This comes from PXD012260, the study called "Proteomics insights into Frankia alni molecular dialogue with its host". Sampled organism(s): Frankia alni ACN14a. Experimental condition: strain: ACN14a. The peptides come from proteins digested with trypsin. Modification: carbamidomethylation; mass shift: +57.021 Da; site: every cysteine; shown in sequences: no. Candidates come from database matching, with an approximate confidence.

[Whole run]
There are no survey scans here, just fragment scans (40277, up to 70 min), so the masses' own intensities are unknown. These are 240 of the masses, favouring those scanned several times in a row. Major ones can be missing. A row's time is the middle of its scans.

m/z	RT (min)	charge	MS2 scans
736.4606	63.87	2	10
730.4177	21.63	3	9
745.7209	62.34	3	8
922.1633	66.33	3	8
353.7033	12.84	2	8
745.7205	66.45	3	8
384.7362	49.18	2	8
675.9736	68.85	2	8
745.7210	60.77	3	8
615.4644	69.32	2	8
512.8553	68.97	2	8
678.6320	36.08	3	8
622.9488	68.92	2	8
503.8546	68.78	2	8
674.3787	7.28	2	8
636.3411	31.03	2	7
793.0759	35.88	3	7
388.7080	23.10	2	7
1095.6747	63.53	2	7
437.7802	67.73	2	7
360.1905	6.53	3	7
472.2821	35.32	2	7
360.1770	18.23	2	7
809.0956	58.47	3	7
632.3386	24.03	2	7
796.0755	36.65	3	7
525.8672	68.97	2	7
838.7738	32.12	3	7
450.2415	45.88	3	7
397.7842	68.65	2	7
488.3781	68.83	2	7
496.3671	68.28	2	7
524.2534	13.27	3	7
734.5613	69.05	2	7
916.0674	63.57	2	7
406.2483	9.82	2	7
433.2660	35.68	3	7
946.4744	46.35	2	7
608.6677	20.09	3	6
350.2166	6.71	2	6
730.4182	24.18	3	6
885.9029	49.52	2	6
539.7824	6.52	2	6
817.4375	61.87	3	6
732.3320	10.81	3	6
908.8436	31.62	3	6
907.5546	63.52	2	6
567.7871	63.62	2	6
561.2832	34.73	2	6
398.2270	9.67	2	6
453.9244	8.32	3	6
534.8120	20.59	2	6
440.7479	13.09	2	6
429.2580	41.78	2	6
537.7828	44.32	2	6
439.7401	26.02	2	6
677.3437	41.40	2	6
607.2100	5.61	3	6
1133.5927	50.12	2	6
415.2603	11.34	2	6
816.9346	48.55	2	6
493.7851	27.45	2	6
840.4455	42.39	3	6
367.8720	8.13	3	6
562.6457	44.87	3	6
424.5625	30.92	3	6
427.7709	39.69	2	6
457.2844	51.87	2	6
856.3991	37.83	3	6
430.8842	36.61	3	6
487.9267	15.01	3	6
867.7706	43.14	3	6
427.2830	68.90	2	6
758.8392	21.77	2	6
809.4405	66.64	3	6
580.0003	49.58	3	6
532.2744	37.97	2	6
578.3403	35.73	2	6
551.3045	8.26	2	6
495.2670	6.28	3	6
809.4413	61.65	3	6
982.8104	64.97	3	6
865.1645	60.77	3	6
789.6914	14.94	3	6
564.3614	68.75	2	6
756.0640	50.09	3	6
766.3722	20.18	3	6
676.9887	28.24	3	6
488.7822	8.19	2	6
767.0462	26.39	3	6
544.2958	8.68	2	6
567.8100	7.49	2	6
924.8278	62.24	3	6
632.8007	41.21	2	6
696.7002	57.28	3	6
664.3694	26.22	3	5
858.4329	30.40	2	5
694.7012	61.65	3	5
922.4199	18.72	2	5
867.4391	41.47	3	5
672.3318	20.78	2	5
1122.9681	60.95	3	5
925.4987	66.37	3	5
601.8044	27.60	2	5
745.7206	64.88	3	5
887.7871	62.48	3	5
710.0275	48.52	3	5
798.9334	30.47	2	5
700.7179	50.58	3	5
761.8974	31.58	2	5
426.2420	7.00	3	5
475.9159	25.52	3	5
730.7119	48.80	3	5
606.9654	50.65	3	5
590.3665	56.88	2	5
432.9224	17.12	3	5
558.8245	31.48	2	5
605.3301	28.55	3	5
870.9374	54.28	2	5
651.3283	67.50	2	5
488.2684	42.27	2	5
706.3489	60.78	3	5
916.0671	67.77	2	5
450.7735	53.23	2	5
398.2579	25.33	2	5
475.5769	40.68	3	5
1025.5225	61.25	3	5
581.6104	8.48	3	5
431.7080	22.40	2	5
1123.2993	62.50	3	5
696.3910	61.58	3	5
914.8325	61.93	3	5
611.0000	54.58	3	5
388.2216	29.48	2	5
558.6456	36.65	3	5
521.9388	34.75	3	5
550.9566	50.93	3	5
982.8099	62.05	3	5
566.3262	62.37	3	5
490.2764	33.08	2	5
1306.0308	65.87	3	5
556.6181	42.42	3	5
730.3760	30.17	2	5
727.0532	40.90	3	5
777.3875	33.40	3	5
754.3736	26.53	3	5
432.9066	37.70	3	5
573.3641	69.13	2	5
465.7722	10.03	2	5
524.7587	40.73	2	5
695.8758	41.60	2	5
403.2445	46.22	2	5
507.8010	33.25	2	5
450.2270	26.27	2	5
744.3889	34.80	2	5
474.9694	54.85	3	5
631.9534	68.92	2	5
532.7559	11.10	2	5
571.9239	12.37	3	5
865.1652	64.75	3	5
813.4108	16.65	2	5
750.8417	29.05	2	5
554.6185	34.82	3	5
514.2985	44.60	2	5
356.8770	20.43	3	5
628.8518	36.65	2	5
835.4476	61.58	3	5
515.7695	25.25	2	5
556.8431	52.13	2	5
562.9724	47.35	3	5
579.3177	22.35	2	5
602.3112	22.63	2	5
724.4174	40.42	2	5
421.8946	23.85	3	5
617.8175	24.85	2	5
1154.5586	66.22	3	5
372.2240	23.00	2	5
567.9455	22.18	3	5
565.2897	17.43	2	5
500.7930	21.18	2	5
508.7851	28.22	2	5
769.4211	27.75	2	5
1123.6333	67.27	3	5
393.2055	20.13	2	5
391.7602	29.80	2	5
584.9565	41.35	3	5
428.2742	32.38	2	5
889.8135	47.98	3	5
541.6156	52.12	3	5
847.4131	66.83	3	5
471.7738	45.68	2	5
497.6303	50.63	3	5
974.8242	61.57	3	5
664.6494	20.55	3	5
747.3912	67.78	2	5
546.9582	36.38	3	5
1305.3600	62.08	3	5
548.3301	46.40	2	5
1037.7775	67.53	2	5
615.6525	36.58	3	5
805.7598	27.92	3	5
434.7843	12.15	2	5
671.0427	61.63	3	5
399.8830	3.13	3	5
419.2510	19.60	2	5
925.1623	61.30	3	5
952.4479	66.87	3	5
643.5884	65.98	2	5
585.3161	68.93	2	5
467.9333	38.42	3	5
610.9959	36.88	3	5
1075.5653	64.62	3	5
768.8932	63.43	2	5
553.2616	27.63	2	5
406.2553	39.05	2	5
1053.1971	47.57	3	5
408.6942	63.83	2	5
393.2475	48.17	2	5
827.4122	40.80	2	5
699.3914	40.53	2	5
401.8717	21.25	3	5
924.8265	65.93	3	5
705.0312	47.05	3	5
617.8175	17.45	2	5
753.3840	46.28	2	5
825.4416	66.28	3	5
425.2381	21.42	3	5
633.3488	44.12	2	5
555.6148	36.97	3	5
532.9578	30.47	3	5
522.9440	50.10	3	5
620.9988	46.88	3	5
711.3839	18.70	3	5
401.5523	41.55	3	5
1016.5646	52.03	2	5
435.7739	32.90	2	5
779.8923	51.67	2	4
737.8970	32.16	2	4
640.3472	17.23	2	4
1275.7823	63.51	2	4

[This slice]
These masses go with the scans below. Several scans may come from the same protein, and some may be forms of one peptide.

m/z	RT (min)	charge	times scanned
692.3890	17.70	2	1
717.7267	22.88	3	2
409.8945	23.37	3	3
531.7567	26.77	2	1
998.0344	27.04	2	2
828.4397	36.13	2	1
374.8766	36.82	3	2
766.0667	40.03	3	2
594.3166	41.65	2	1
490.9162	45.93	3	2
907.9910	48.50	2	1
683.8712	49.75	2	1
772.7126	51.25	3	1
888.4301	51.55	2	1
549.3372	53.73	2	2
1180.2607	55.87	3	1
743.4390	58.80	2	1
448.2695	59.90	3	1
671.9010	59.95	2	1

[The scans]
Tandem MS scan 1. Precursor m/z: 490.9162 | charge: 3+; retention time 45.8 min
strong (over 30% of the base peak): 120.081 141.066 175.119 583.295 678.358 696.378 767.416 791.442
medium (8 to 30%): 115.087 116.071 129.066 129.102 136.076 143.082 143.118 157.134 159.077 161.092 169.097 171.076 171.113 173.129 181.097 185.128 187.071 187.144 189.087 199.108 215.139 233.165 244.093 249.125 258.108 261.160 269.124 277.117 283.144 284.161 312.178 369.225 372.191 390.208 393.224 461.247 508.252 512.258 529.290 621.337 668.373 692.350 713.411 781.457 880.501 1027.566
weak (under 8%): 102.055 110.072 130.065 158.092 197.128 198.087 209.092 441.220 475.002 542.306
Top candidate: ADGAEFLAIAAEHR
Probability: 99%
Fragment assignments:
ion	m/z
imm. E	102.055
imm. H	110.072
int. AA-CO	115.087
imm. F	120.081
int. GA	129.066
int. AA	143.082
int. LA-CO	157.134
y1-NH3	158.092
a2	159.077
y1	175.119
int. LA	185.128
b2	187.071
int. FL-CO	233.165
b3	244.093
int. EF-CO	249.125
int. GAE	258.108
int. FL	261.160
int. EF	277.117
y5-H2O++	283.144
y2	312.178
y3	441.220
y4	512.258
y5	583.295
y6	696.378
y7	767.416
y8	880.501
y9	1027.566

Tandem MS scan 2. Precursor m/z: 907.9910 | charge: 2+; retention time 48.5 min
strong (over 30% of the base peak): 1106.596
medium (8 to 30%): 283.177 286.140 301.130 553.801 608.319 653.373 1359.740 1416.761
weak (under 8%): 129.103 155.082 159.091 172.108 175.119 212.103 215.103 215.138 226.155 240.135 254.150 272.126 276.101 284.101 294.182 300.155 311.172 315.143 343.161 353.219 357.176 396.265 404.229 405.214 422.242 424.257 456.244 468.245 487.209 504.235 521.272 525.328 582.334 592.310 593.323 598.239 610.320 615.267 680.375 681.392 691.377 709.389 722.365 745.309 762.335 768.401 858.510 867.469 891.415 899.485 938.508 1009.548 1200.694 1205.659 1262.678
Top candidate: VDALGPGVPAAVDAGPPGVR
Probability: 99%
Fragment assignments:
ion	m/z
int. GP	155.082
y1	175.119
int. GPG	212.103
b2	215.103
int. PAA	240.135
int. PGV	254.150
b3	286.140
int. DAL	300.155
int. GPGV	311.172
int. VDAG	343.161
int. DALG	357.176
int. PGVPA	422.242
b5	456.244
y12++	553.801
y6	582.334
b7-H2O	592.310
b7	610.320
y7	653.373
y15++	680.375
a8	681.392
b8-H2O	691.377
b8	709.389
y8	768.401
y9	867.469
p-NH3++	899.485
y10	938.508
y11	1009.548
y12	1106.596
y13	1205.659
y14	1262.678
y15	1359.740
y16	1416.761

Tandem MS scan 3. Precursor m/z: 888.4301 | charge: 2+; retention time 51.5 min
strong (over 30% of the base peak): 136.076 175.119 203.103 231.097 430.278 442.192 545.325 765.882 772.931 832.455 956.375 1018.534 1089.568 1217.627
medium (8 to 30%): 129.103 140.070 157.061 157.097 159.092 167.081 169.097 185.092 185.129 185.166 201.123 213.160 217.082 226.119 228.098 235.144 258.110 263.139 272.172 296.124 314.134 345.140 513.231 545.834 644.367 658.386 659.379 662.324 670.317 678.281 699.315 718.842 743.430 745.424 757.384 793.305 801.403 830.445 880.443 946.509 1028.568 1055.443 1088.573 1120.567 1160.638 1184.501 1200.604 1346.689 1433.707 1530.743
Top candidate: none found

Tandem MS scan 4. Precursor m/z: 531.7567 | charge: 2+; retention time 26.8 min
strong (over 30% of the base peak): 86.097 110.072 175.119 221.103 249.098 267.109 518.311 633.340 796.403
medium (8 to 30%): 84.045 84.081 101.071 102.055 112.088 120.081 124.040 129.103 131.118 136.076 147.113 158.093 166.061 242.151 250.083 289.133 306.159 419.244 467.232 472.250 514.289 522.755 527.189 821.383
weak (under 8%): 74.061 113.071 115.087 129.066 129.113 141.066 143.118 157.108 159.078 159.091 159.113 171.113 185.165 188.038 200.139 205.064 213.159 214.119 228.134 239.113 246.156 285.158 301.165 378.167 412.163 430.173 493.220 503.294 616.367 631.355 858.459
Top candidate: EHYDVIMR
Probability: 99%
Fragment assignments:
ion	m/z
imm. E-H2O	84.045
imm. L/I	86.097
a1	102.055
imm. H	110.072
imm. R-NH3	112.088
imm. R	129.113
imm. Y	136.076
y1-H2O	157.108
y1-NH3	158.093
y1	175.119
int. VI-CO	185.165
int. VI	213.159
a2	239.113
b2-H2O	249.098
b2	267.109
y2-NH3	289.133
y2	306.159
int. YDV	378.167
b3-H2O	412.163
y3	419.244
b3	430.173
y7++	467.232
y4	518.311
p-H2O++	522.755
b4-H2O	527.189
y5	633.340
y6	796.403

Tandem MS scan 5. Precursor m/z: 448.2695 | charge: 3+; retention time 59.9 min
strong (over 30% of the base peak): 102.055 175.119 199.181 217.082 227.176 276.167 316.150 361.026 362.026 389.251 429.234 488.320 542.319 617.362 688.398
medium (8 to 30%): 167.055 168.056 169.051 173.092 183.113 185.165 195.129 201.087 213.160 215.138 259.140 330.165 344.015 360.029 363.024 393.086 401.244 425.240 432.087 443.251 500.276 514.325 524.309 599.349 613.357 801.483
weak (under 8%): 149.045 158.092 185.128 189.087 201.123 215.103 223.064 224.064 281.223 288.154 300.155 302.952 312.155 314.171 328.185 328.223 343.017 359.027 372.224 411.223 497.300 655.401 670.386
Top candidate: LITDVLAEVITR
Probability: 99%
Fragment assignments:
ion	m/z
imm. E	102.055
y1-NH3	158.092
int. AE-CO	173.092
y1	175.119
int. LA	185.128
int. VL-CO	185.165
int. TD-CO	189.087
y3++	195.129
a2	199.181
int. AE	201.087
int. VL	213.160
int. DV	215.103
int. IT	215.138
int. TD	217.082
b2	227.176
y2-NH3	259.140
y2	276.167
int. AEV	300.155
int. ITD-H2O	312.155
int. LAE	314.171
int. TDV	316.150
int. DVL	328.185
b3	328.223
int. ITD	330.165
y3-NH3	372.224
y3	389.251
y7++	401.244
b4-H2O	425.240
int. ITDV	429.234
b4	443.251
y4	488.320
a5	514.325
b5-H2O	524.309
b5	542.319
y5-H2O	599.349
y5	617.362
b6	655.401
y6-H2O	670.386
y6	688.398
y7	801.483

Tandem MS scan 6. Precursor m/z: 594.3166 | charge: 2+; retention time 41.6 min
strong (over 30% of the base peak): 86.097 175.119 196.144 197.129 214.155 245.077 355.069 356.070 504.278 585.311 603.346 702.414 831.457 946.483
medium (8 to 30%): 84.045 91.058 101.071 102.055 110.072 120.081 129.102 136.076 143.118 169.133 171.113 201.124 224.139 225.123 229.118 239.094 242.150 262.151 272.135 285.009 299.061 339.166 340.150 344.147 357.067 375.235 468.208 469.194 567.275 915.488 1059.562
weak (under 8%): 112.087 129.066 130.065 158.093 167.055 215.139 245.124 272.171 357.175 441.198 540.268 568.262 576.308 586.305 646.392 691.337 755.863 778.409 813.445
Top candidate: QLDEVVELSR
Probability: 99%
Fragment assignments:
ion	m/z
imm. E-H2O	84.045
imm. L/I	86.097
a1	101.071
imm. E	102.055
imm. R-NH3	112.087
y1-NH3	158.093
y1	175.119
int. LS	201.124
a2	214.155
b2-H2O	224.139
b2-NH3	225.123
int. LD	229.118
b2	242.150
int. DE	245.077
y2-NH3	245.124
y2	262.151
b3-H2O	339.166
b3-NH3	340.150
int. DEV	344.147
b3	357.175
y3	375.235
b4-H2O	468.208
b4-NH3	469.194
y4	504.278
b5-H2O	567.275
b5-NH3	568.262
p-H2O++	585.311
y5	603.346
y6	702.414
y7-H2O	813.445
y7	831.457
y8	946.483
y9	1059.562

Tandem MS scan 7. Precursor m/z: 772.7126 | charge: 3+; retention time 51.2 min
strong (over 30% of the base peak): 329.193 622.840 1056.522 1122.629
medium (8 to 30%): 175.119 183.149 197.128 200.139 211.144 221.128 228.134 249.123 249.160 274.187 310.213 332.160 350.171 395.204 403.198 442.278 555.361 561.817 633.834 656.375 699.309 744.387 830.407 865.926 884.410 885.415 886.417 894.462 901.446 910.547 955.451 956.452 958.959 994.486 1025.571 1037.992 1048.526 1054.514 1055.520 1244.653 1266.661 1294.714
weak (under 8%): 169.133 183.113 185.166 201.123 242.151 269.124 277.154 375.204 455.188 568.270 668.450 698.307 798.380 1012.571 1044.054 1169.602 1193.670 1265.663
Top candidate: GALSADAAGDQDPRDDFALIAAR
Probability: 90%
Fragment assignments:
ion	m/z
y1	175.119
b3	242.151
b7-H2O	568.270
y11++	622.840
y13++	744.387
y15++	830.407
y16++	865.926
y17++	901.446
y18++	958.959
y19++	994.486
y20++	1037.992

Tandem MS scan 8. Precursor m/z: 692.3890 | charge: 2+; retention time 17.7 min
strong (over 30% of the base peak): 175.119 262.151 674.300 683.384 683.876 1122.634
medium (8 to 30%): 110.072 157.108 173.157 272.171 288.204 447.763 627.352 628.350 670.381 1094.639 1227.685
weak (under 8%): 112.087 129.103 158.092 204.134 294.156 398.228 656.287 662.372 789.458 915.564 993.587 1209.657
Top candidate: RTSHITVVVESR
Probability: 99%
Fragment assignments:
ion	m/z
imm. H	110.072
imm. R-NH3	112.087
y1-H2O	157.108
y1-NH3	158.092
y1	175.119
y2	262.151
b7++	398.228
b8++	447.763
y6-H2O	670.381
p-H2O++	683.384
p-NH3++	683.876
y7	789.458
b9	993.587
a10	1094.639
b10	1122.634
b11	1209.657
y11	1227.685

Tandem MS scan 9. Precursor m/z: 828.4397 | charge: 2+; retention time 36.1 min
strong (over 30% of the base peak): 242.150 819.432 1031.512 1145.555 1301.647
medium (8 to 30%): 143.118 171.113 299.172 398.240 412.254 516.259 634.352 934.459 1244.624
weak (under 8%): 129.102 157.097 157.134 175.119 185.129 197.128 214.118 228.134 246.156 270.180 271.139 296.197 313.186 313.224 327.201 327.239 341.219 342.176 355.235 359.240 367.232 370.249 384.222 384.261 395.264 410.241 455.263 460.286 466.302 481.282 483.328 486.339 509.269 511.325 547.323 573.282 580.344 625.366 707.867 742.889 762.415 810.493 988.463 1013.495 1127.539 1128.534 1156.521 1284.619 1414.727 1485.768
Top candidate: AVAIGVNPDGQSSTIAR
Probability: 99%
Fragment assignments:
ion	m/z
int. GV-CO	129.102
a2	143.118
int. GV	157.097
int. AI-CO	157.134
b2	171.113
y1	175.119
int. AI	185.129
int. VN	214.118
b3	242.150
y2	246.156
int. IGV	270.180
int. GVN	271.139
a4	327.239
int. VAIG	341.219
b4	355.235
y3	359.240
int. IGVN	384.222
a5	384.261
b5	412.254
y4	460.286
a6	483.328
b6	511.325
y10++	516.259
y5	547.323
y11++	573.282
b7	625.366
y6	634.352
y14++	707.867
y7	762.415
y8	819.432
y9	934.459
y10-H2O	1013.495
y10	1031.512
y11-H2O	1127.539
y11-NH3	1128.534
y11	1145.555
y12	1244.624
y13-NH3	1284.619
y13	1301.647
y14	1414.727
y15	1485.768

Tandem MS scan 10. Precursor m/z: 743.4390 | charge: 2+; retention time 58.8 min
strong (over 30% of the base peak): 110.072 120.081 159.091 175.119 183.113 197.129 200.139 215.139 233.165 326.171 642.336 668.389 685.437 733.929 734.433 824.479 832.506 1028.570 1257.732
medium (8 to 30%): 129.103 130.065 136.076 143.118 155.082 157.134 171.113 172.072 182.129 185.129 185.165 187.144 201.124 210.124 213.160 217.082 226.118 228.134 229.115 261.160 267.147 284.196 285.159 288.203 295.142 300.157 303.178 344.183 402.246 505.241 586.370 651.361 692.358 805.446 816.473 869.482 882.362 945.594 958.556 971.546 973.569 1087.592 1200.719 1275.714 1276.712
Top candidate: unassigned

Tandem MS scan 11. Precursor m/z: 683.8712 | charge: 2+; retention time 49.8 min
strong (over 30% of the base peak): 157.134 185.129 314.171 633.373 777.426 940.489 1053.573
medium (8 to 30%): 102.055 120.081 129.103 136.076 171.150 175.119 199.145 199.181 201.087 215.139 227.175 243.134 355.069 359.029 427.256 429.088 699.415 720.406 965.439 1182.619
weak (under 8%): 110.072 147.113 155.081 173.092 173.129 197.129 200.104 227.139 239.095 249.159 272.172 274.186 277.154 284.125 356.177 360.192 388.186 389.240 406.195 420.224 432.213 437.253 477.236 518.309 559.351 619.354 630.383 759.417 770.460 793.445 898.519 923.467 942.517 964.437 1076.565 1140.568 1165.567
Top candidate: ALELYGSPVYVR
Probability: 99%
Fragment assignments:
ion	m/z
imm. E	102.055
imm. Y	136.076
a2	157.134
y1	175.119
b2	185.129
int. PV	197.129
int. LE-CO	215.139
int. LE	243.134
int. LY-CO	249.159
y2	274.186
int. LY	277.154
b3	314.171
int. PVY	360.192
int. ELY-H2O	388.186
int. ELY	406.195
y3-NH3	420.224
b4	427.256
y3	437.253
y4-H2O	518.309
y5	633.373
y6	720.406
y7-H2O	759.417
y7	777.426
y8-NH3	923.467
y8	940.489
y9	1053.573
y10	1182.619

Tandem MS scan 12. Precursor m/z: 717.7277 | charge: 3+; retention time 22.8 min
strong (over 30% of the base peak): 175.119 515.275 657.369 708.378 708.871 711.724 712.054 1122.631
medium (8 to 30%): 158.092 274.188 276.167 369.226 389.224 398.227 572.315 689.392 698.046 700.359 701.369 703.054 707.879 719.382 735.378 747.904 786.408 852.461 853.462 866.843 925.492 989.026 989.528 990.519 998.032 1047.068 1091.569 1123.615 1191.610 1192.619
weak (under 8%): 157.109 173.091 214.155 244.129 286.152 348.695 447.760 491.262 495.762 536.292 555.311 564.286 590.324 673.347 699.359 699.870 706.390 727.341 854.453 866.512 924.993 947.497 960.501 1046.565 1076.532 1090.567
Compared with scan 8, this peptide measures about 767.40 Da heavier. The peaks in common include that scan's b7++, b8++, b10 and y1.
Top candidate: RTSHITVVVESREPVSAAGR
Probability: 99%
Fragment assignments:
ion	m/z
y1-H2O	157.109
y1-NH3	158.092
y1	175.119
y3-NH3	286.152
b6++	348.695
b7-H2O++	389.224
b7++	398.227
b8++	447.760
y10++	515.275
y7	657.369
p-H2O+++	711.724
p-NH3+++	712.054
y14-H2O++	719.382
b13++	747.904
y8	786.408
b17++	924.993
y9-NH3	925.492
y18++	947.497
b18++	960.501
b19++	989.026
y19-NH3++	989.528
y19++	998.032
b10	1122.631
b11-NH3	1192.619

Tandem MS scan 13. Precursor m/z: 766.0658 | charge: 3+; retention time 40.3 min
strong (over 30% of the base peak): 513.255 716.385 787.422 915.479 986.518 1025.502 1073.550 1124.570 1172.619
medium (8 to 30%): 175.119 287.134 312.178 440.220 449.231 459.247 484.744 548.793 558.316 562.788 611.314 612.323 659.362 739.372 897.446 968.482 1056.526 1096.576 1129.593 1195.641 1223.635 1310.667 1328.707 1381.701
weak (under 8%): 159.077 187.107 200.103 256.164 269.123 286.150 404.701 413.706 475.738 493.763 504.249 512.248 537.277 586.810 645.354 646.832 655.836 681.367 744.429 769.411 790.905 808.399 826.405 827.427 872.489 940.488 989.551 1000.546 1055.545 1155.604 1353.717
Top candidate: ERPEVQSAAGVVSAQAGTVFHR
Probability: 98%
Fragment assignments:
ion	m/z
int. SA	159.077
y1	175.119
int. VS	187.107
int. AQ	200.103
b2-NH3	269.123
b2	286.150
int. QSA	287.134
y2	312.178
b7-H2O++	404.701
b7++	413.706
b8-H2O++	440.220
y3	459.247
b9-H2O++	475.738
b9++	484.744
y9++	493.763
b10-H2O++	504.249
b4	512.248
b10++	513.255
y10++	537.277
y4	558.316
b11++	562.788
y11++	586.810
b5	611.314
b12++	612.323
b13-H2O++	646.832
b13++	655.836
y5	659.362
y6	716.385
b6	739.372
y7-H2O	769.411
y7	787.422
b16++	790.905
b7-H2O	808.399
b7	826.405
b8	897.446
y8	915.479
a9	940.488
b9	968.482
y9	986.518
b10	1025.502
y10-H2O	1055.545
y10-NH3	1056.526
y10	1073.550
a11	1096.576
b11	1124.570
y11	1172.619
a12	1195.641
b12	1223.635
b13	1310.667
y13	1328.707
a14	1353.717
b14	1381.701
Probable co-eluting peptide: IAAM[Oxidation]EQQVLEEVR [z=2] - b3 256.164, y5 645.354, y6 744.429, y7 872.489, y8 1000.546, y9 1129.593

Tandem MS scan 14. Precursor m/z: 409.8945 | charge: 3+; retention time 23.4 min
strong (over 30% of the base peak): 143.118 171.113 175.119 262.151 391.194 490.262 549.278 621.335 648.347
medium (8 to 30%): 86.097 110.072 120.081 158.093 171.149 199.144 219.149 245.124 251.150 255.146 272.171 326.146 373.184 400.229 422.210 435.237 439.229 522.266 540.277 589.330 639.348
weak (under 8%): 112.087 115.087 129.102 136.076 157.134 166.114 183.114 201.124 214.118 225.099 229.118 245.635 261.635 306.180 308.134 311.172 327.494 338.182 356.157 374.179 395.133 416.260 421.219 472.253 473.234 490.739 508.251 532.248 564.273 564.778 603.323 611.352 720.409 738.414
Top candidate: TSHITVVVESR
Probability: 99%
Fragment assignments:
ion	m/z
imm. L/I	86.097
imm. H	110.072
imm. R-NH3	112.087
y1-NH3	158.093
int. VV-CO	171.149
y1	175.119
int. TV-H2O	183.114
int. VV	199.144
int. TV	201.124
int. SH	225.099
int. VE	229.118
y2-NH3	245.124
y4++	245.635
int. HI	251.150
b5-H2O++	261.635
y2	262.151
b3-H2O	308.134
b6-H2O++	311.172
b3	326.146
int. SHI	338.182
y3-H2O	373.184
y3	391.194
b4-H2O	421.219
b4	439.229
y4-H2O	472.253
y4-NH3	473.234
y4	490.262
b5-H2O	522.266
b5	540.277
y5	589.330
a6	611.352
b6-H2O	621.335
b6	639.348
b7-H2O	720.409
b7	738.414

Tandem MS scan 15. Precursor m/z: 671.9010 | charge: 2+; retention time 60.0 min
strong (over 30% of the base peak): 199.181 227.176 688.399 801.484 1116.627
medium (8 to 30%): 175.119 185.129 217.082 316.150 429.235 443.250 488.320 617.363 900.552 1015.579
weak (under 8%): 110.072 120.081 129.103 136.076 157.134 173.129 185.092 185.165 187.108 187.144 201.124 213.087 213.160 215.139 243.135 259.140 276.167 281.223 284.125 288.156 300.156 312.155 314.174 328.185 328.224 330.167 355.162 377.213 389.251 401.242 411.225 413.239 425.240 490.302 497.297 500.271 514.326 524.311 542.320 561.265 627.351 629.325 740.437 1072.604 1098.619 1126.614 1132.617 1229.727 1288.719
The same neutral mass as scan 5, in a different charge state and at about the same time. The peaks in common include scan 5's y1, y2, y3, y4, y5, y6, y7 and y7++.
Top candidate: LITDVLAEVITR
Probability: 99%
Fragment assignments:
ion	m/z
int. LA-CO	157.134
y1	175.119
int. LA	185.129
int. VL-CO	185.165
int. IT-CO	187.144
a2	199.181
int. VL	213.160
int. IT	215.139
int. TD	217.082
b2	227.176
y2-NH3	259.140
y2	276.167
int. AEV	300.156
int. ITD-H2O	312.155
int. LAE	314.174
int. TDV	316.150
int. DVL	328.185
b3	328.224
int. ITD	330.167
y3	389.251
y7++	401.242
int. VLAE	413.239
b4-H2O	425.240
int. ITDV	429.235
b4	443.250
y4	488.320
a5	514.326
b5-H2O	524.311
b5	542.320
y5	617.363
y6	688.399
y7	801.484
y8	900.552
y9	1015.579
y10-H2O	1098.619
y10	1116.627

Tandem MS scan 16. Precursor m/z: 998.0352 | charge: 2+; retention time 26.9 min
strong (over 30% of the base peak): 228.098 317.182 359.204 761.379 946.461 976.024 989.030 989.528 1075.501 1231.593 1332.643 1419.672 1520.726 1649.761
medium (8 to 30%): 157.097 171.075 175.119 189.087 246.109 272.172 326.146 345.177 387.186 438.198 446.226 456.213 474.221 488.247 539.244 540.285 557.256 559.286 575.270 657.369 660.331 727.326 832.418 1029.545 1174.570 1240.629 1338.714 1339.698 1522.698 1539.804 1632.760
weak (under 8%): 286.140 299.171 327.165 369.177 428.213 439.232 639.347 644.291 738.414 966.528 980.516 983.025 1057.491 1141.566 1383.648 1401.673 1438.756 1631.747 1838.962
Against scan 12, the neutral mass is about 156.11 Da lighter. The peaks in common include scan 12's y1 and y7. Moved by the same mass: scan 12's b10 to 966.528 (b9 here).
Top candidate: TSHITVVVESREPVSAAGR
Probability: 99%
Fragment assignments:
ion	m/z
b2-H2O	171.075
y1	175.119
b2	189.087
b3	326.146
b4	439.232
b6	639.347
y7	657.369
b7	738.414
b9	966.528
p-H2O++	989.030
p-NH3++	989.528
y10	1029.545
y11-NH3	1141.566
y12-NH3	1240.629
b12	1338.714
y13-NH3	1339.698
y14-NH3	1438.756
y15-NH3	1539.804
Probable co-eluting peptide: STGVETSTGVENATTAESPR [z=2] - b3 246.109, y2 272.172, b4 345.177, y3 359.204, b5 474.221, y4 488.247, y5 559.286, b6 575.270, y6 660.331, y7 761.379, y8 832.418, y9 946.461, y10 1075.501, y11 1174.570, y12 1231.593, y13 1332.643, y14 1419.672, y15 1520.726, y16 1649.761

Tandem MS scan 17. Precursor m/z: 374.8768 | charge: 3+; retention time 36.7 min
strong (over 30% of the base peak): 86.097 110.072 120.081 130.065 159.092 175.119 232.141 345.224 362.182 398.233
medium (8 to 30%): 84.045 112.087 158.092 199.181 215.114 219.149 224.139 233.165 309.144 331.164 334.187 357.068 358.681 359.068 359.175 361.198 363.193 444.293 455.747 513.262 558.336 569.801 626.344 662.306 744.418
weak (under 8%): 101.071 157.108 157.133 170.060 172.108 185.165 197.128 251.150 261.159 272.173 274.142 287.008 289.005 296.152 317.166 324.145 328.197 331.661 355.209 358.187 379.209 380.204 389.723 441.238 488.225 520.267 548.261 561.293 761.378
Top candidate: QLHWNVIGR
Probability: 99%
Fragment assignments:
ion	m/z
imm. Q-NH3	84.045
imm. L/I	86.097
a1	101.071
imm. H	110.072
imm. R-NH3	112.087
y1-H2O	157.108
y1-NH3	158.092
imm. W	159.092
y1	175.119
y2-NH3	215.114
b2-H2O	224.139
y2	232.141
int. LH	251.150
b4-H2O++	274.142
int. HW-CO	296.152
int. HW	324.145
y3-NH3	328.197
b5-H2O++	331.164
y3	345.224
b3-H2O	361.198
b3-NH3	362.182
b3	379.209
y7++	441.238
y4	444.293
b4-NH3	548.261
y5	558.336
b5-NH3	662.306
y6	744.418
b6-NH3	761.378

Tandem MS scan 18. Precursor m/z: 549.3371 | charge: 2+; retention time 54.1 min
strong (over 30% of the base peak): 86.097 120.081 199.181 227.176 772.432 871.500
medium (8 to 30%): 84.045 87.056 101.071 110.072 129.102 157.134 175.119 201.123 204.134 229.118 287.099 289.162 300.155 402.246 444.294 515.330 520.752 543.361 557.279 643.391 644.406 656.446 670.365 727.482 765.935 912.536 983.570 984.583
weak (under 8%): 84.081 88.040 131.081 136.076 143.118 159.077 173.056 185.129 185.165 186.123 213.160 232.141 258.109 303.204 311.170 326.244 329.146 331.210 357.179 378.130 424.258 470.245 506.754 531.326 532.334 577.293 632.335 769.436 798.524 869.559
Top candidate: LDAAALVLVGR
Probability: 99%
Fragment assignments:
ion	m/z
imm. L/I	86.097
imm. D	88.040
y1	175.119
a2	201.123
b2	229.118
y2	232.141
int. DAA	258.109
b3	300.155
int. DAAA	329.146
y3	331.210
y4	444.294
y5	543.361
y6	656.446
y7	727.482
y8	798.524
y9	869.559
y10	984.583
Probable co-eluting peptide: LLVEQLIGGR [z=2] - b2 227.176, y3 289.162, b3 326.244, y4 402.246, y5 515.330, y6 643.391, y7 772.432, y8 871.500

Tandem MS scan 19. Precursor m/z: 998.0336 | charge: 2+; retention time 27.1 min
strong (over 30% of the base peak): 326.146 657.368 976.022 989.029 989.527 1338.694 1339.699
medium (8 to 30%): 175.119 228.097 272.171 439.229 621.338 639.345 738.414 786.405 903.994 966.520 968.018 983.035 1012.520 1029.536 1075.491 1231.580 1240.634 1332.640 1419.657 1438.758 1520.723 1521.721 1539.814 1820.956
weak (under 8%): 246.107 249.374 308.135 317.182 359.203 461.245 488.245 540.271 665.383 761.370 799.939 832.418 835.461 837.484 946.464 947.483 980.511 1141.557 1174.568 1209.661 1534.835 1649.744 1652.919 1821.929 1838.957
The same precursor as scan 16 and at about the same time. Recurring here: scan 16's b4, b6, b7, b9, b12, y1, y7 and y10.
Top candidate: TSHITVVVESREPVSAAGR
Probability: 99%
Fragment assignments:
ion	m/z
y1	175.119
b3-H2O	308.135
b3	326.146
b4	439.229
y5	461.245
b5	540.271
b6-H2O	621.338
b6	639.345
y7	657.368
b7	738.414
y8	786.405
y16++	835.461
b8	837.484
y17++	903.994
b9	966.520
p-H2O++	989.029
p-NH3++	989.527
y10-NH3	1012.520
y10	1029.536
y11-NH3	1141.557
b11	1209.661
y12-NH3	1240.634
b12	1338.694
y13-NH3	1339.699
y14-NH3	1438.758
b14	1534.835
y15-NH3	1539.814
y16-NH3	1652.919
b18	1820.956
Probable co-eluting peptide: STGVETSTGVENATTAESPR [z=2] - b3 246.107, y2 272.171, y3 359.203, y4 488.245, y8 832.418, y9 946.464, y11 1174.568, y13 1332.640, y15 1520.723

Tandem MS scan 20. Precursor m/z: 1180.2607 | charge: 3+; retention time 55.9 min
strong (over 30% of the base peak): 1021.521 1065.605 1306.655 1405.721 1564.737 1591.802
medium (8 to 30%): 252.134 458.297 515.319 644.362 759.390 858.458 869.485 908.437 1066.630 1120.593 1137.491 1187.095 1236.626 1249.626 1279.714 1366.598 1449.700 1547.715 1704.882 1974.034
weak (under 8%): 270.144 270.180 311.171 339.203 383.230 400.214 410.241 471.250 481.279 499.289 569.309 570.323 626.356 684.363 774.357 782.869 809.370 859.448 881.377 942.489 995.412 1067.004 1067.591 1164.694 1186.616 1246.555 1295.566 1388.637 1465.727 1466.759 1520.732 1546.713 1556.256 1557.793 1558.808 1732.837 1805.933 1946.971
Top candidate: VVASAAANAENNHSLDPATLWVGEVYVDEGPTLK at M+1
Probability: 99%
Fragment assignments:
ion	m/z
int. PAT-H2O	252.134
int. PAT	270.144
b3	270.180
b4-H2O	339.203
int. PATL	383.230
b5-H2O	410.241
y4	458.297
b6-H2O	481.279
b6	499.289
y5	515.319
int. PATLW	569.309
b7	570.323
y6-H2O	626.356
y6	644.362
b8	684.363
y7	759.390
b16-NH3++	774.357
b16++	782.869
y8	858.458
b19-H2O++	908.437
y9	1021.521
y10	1120.593
y11	1249.626
y12	1306.655
y13	1405.721
b15	1449.700
b16-H2O	1546.713
b16-NH3	1547.715
b16	1564.737
y14	1591.802
y15	1704.882
b18	1732.837
y16	1805.933
b20	1946.971
y18	1974.034

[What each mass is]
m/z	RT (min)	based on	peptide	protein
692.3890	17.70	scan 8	RTSHITVVVESR	rplV
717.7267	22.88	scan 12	RTSHITVVVESREPVSAAGR	rplV
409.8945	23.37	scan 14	TSHITVVVESR	rplV
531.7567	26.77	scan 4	EHYDVIMR	Uncharacterized protein (Q0RF54)
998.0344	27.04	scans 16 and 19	TSHITVVVESREPVSAAGR	rplV
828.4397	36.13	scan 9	AVAIGVNPDGQSSTIAR	Ferritin/DPS domain-containing protein (Q0RDV4)
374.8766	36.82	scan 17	QLHWNVIGR	Ferritin/DPS domain-containing protein (Q0RDV4)
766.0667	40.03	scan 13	ERPEVQSAAGVVSAQAGTVFHR	Uncharacterized protein (Q0RF54)
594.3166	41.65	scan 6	QLDEVVELSR	Ferritin/DPS domain-containing protein (Q0RDV4)
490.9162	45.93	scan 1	ADGAEFLAIAAEHR	Probable alcohol dehydrogenase AdhA (Q0RT22)
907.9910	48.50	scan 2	VDALGPGVPAAVDAGPPGVR	Probable alcohol dehydrogenase AdhA (Q0RT22)
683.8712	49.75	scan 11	ALELYGSPVYVR	ispH
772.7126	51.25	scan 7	GALSADAAGDQDPRDDFALIAAR	Mycothiol-dependent maleylpyruvate isomerase metal-binding domain-containing protein (Q0RIA6)
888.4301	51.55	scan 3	no label	-
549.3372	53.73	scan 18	LDAAALVLVGR	Mycothiol-dependent maleylpyruvate isomerase metal-binding domain-containing protein (Q0RIA6)
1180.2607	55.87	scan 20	VVASAAANAENNHSLDPATLWVGEVYVDEGPTLK at M+1	rplV
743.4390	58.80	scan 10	no label	-
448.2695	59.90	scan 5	LITDVLAEVITR	Ferritin/DPS domain-containing protein (Q0RDV4)
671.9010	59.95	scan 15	LITDVLAEVITR	Ferritin/DPS domain-containing protein (Q0RDV4)

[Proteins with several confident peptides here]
- Scans 1 and 2: 2 peptides of Probable alcohol dehydrogenase AdhA (FRAAL0607, Q0RT22). These scans cover residues 70-89 and 294-307 of its 340 residues.
- Scans 4 and 13: 2 peptides of Uncharacterized protein (FRAAL5264, Q0RF54). These scans cover residues 24-31 and 38-59 of its 93 residues.
- Scans 5, 6, 9, 15 and 17: 4 peptides of Ferritin/DPS domain-containing protein (FRAAL5730, Q0RDV4). These scans cover residues 36-44, 52-61, 71-87 and 107-118 of its 155 residues.
- Scans 7 and 18: 2 peptides of Mycothiol-dependent maleylpyruvate isomerase metal-binding domain-containing protein (FRAAL4123, Q0RIA6). These scans cover residues 38-48 and 89-111 of its 221 residues.
- Scans 8, 12, 14, 16, 19 and 20: 5 peptides of Large ribosomal subunit protein uL22 (rplV, Q0RRR6). These scans cover residues 64-97 and 113-132 of its 141 residues.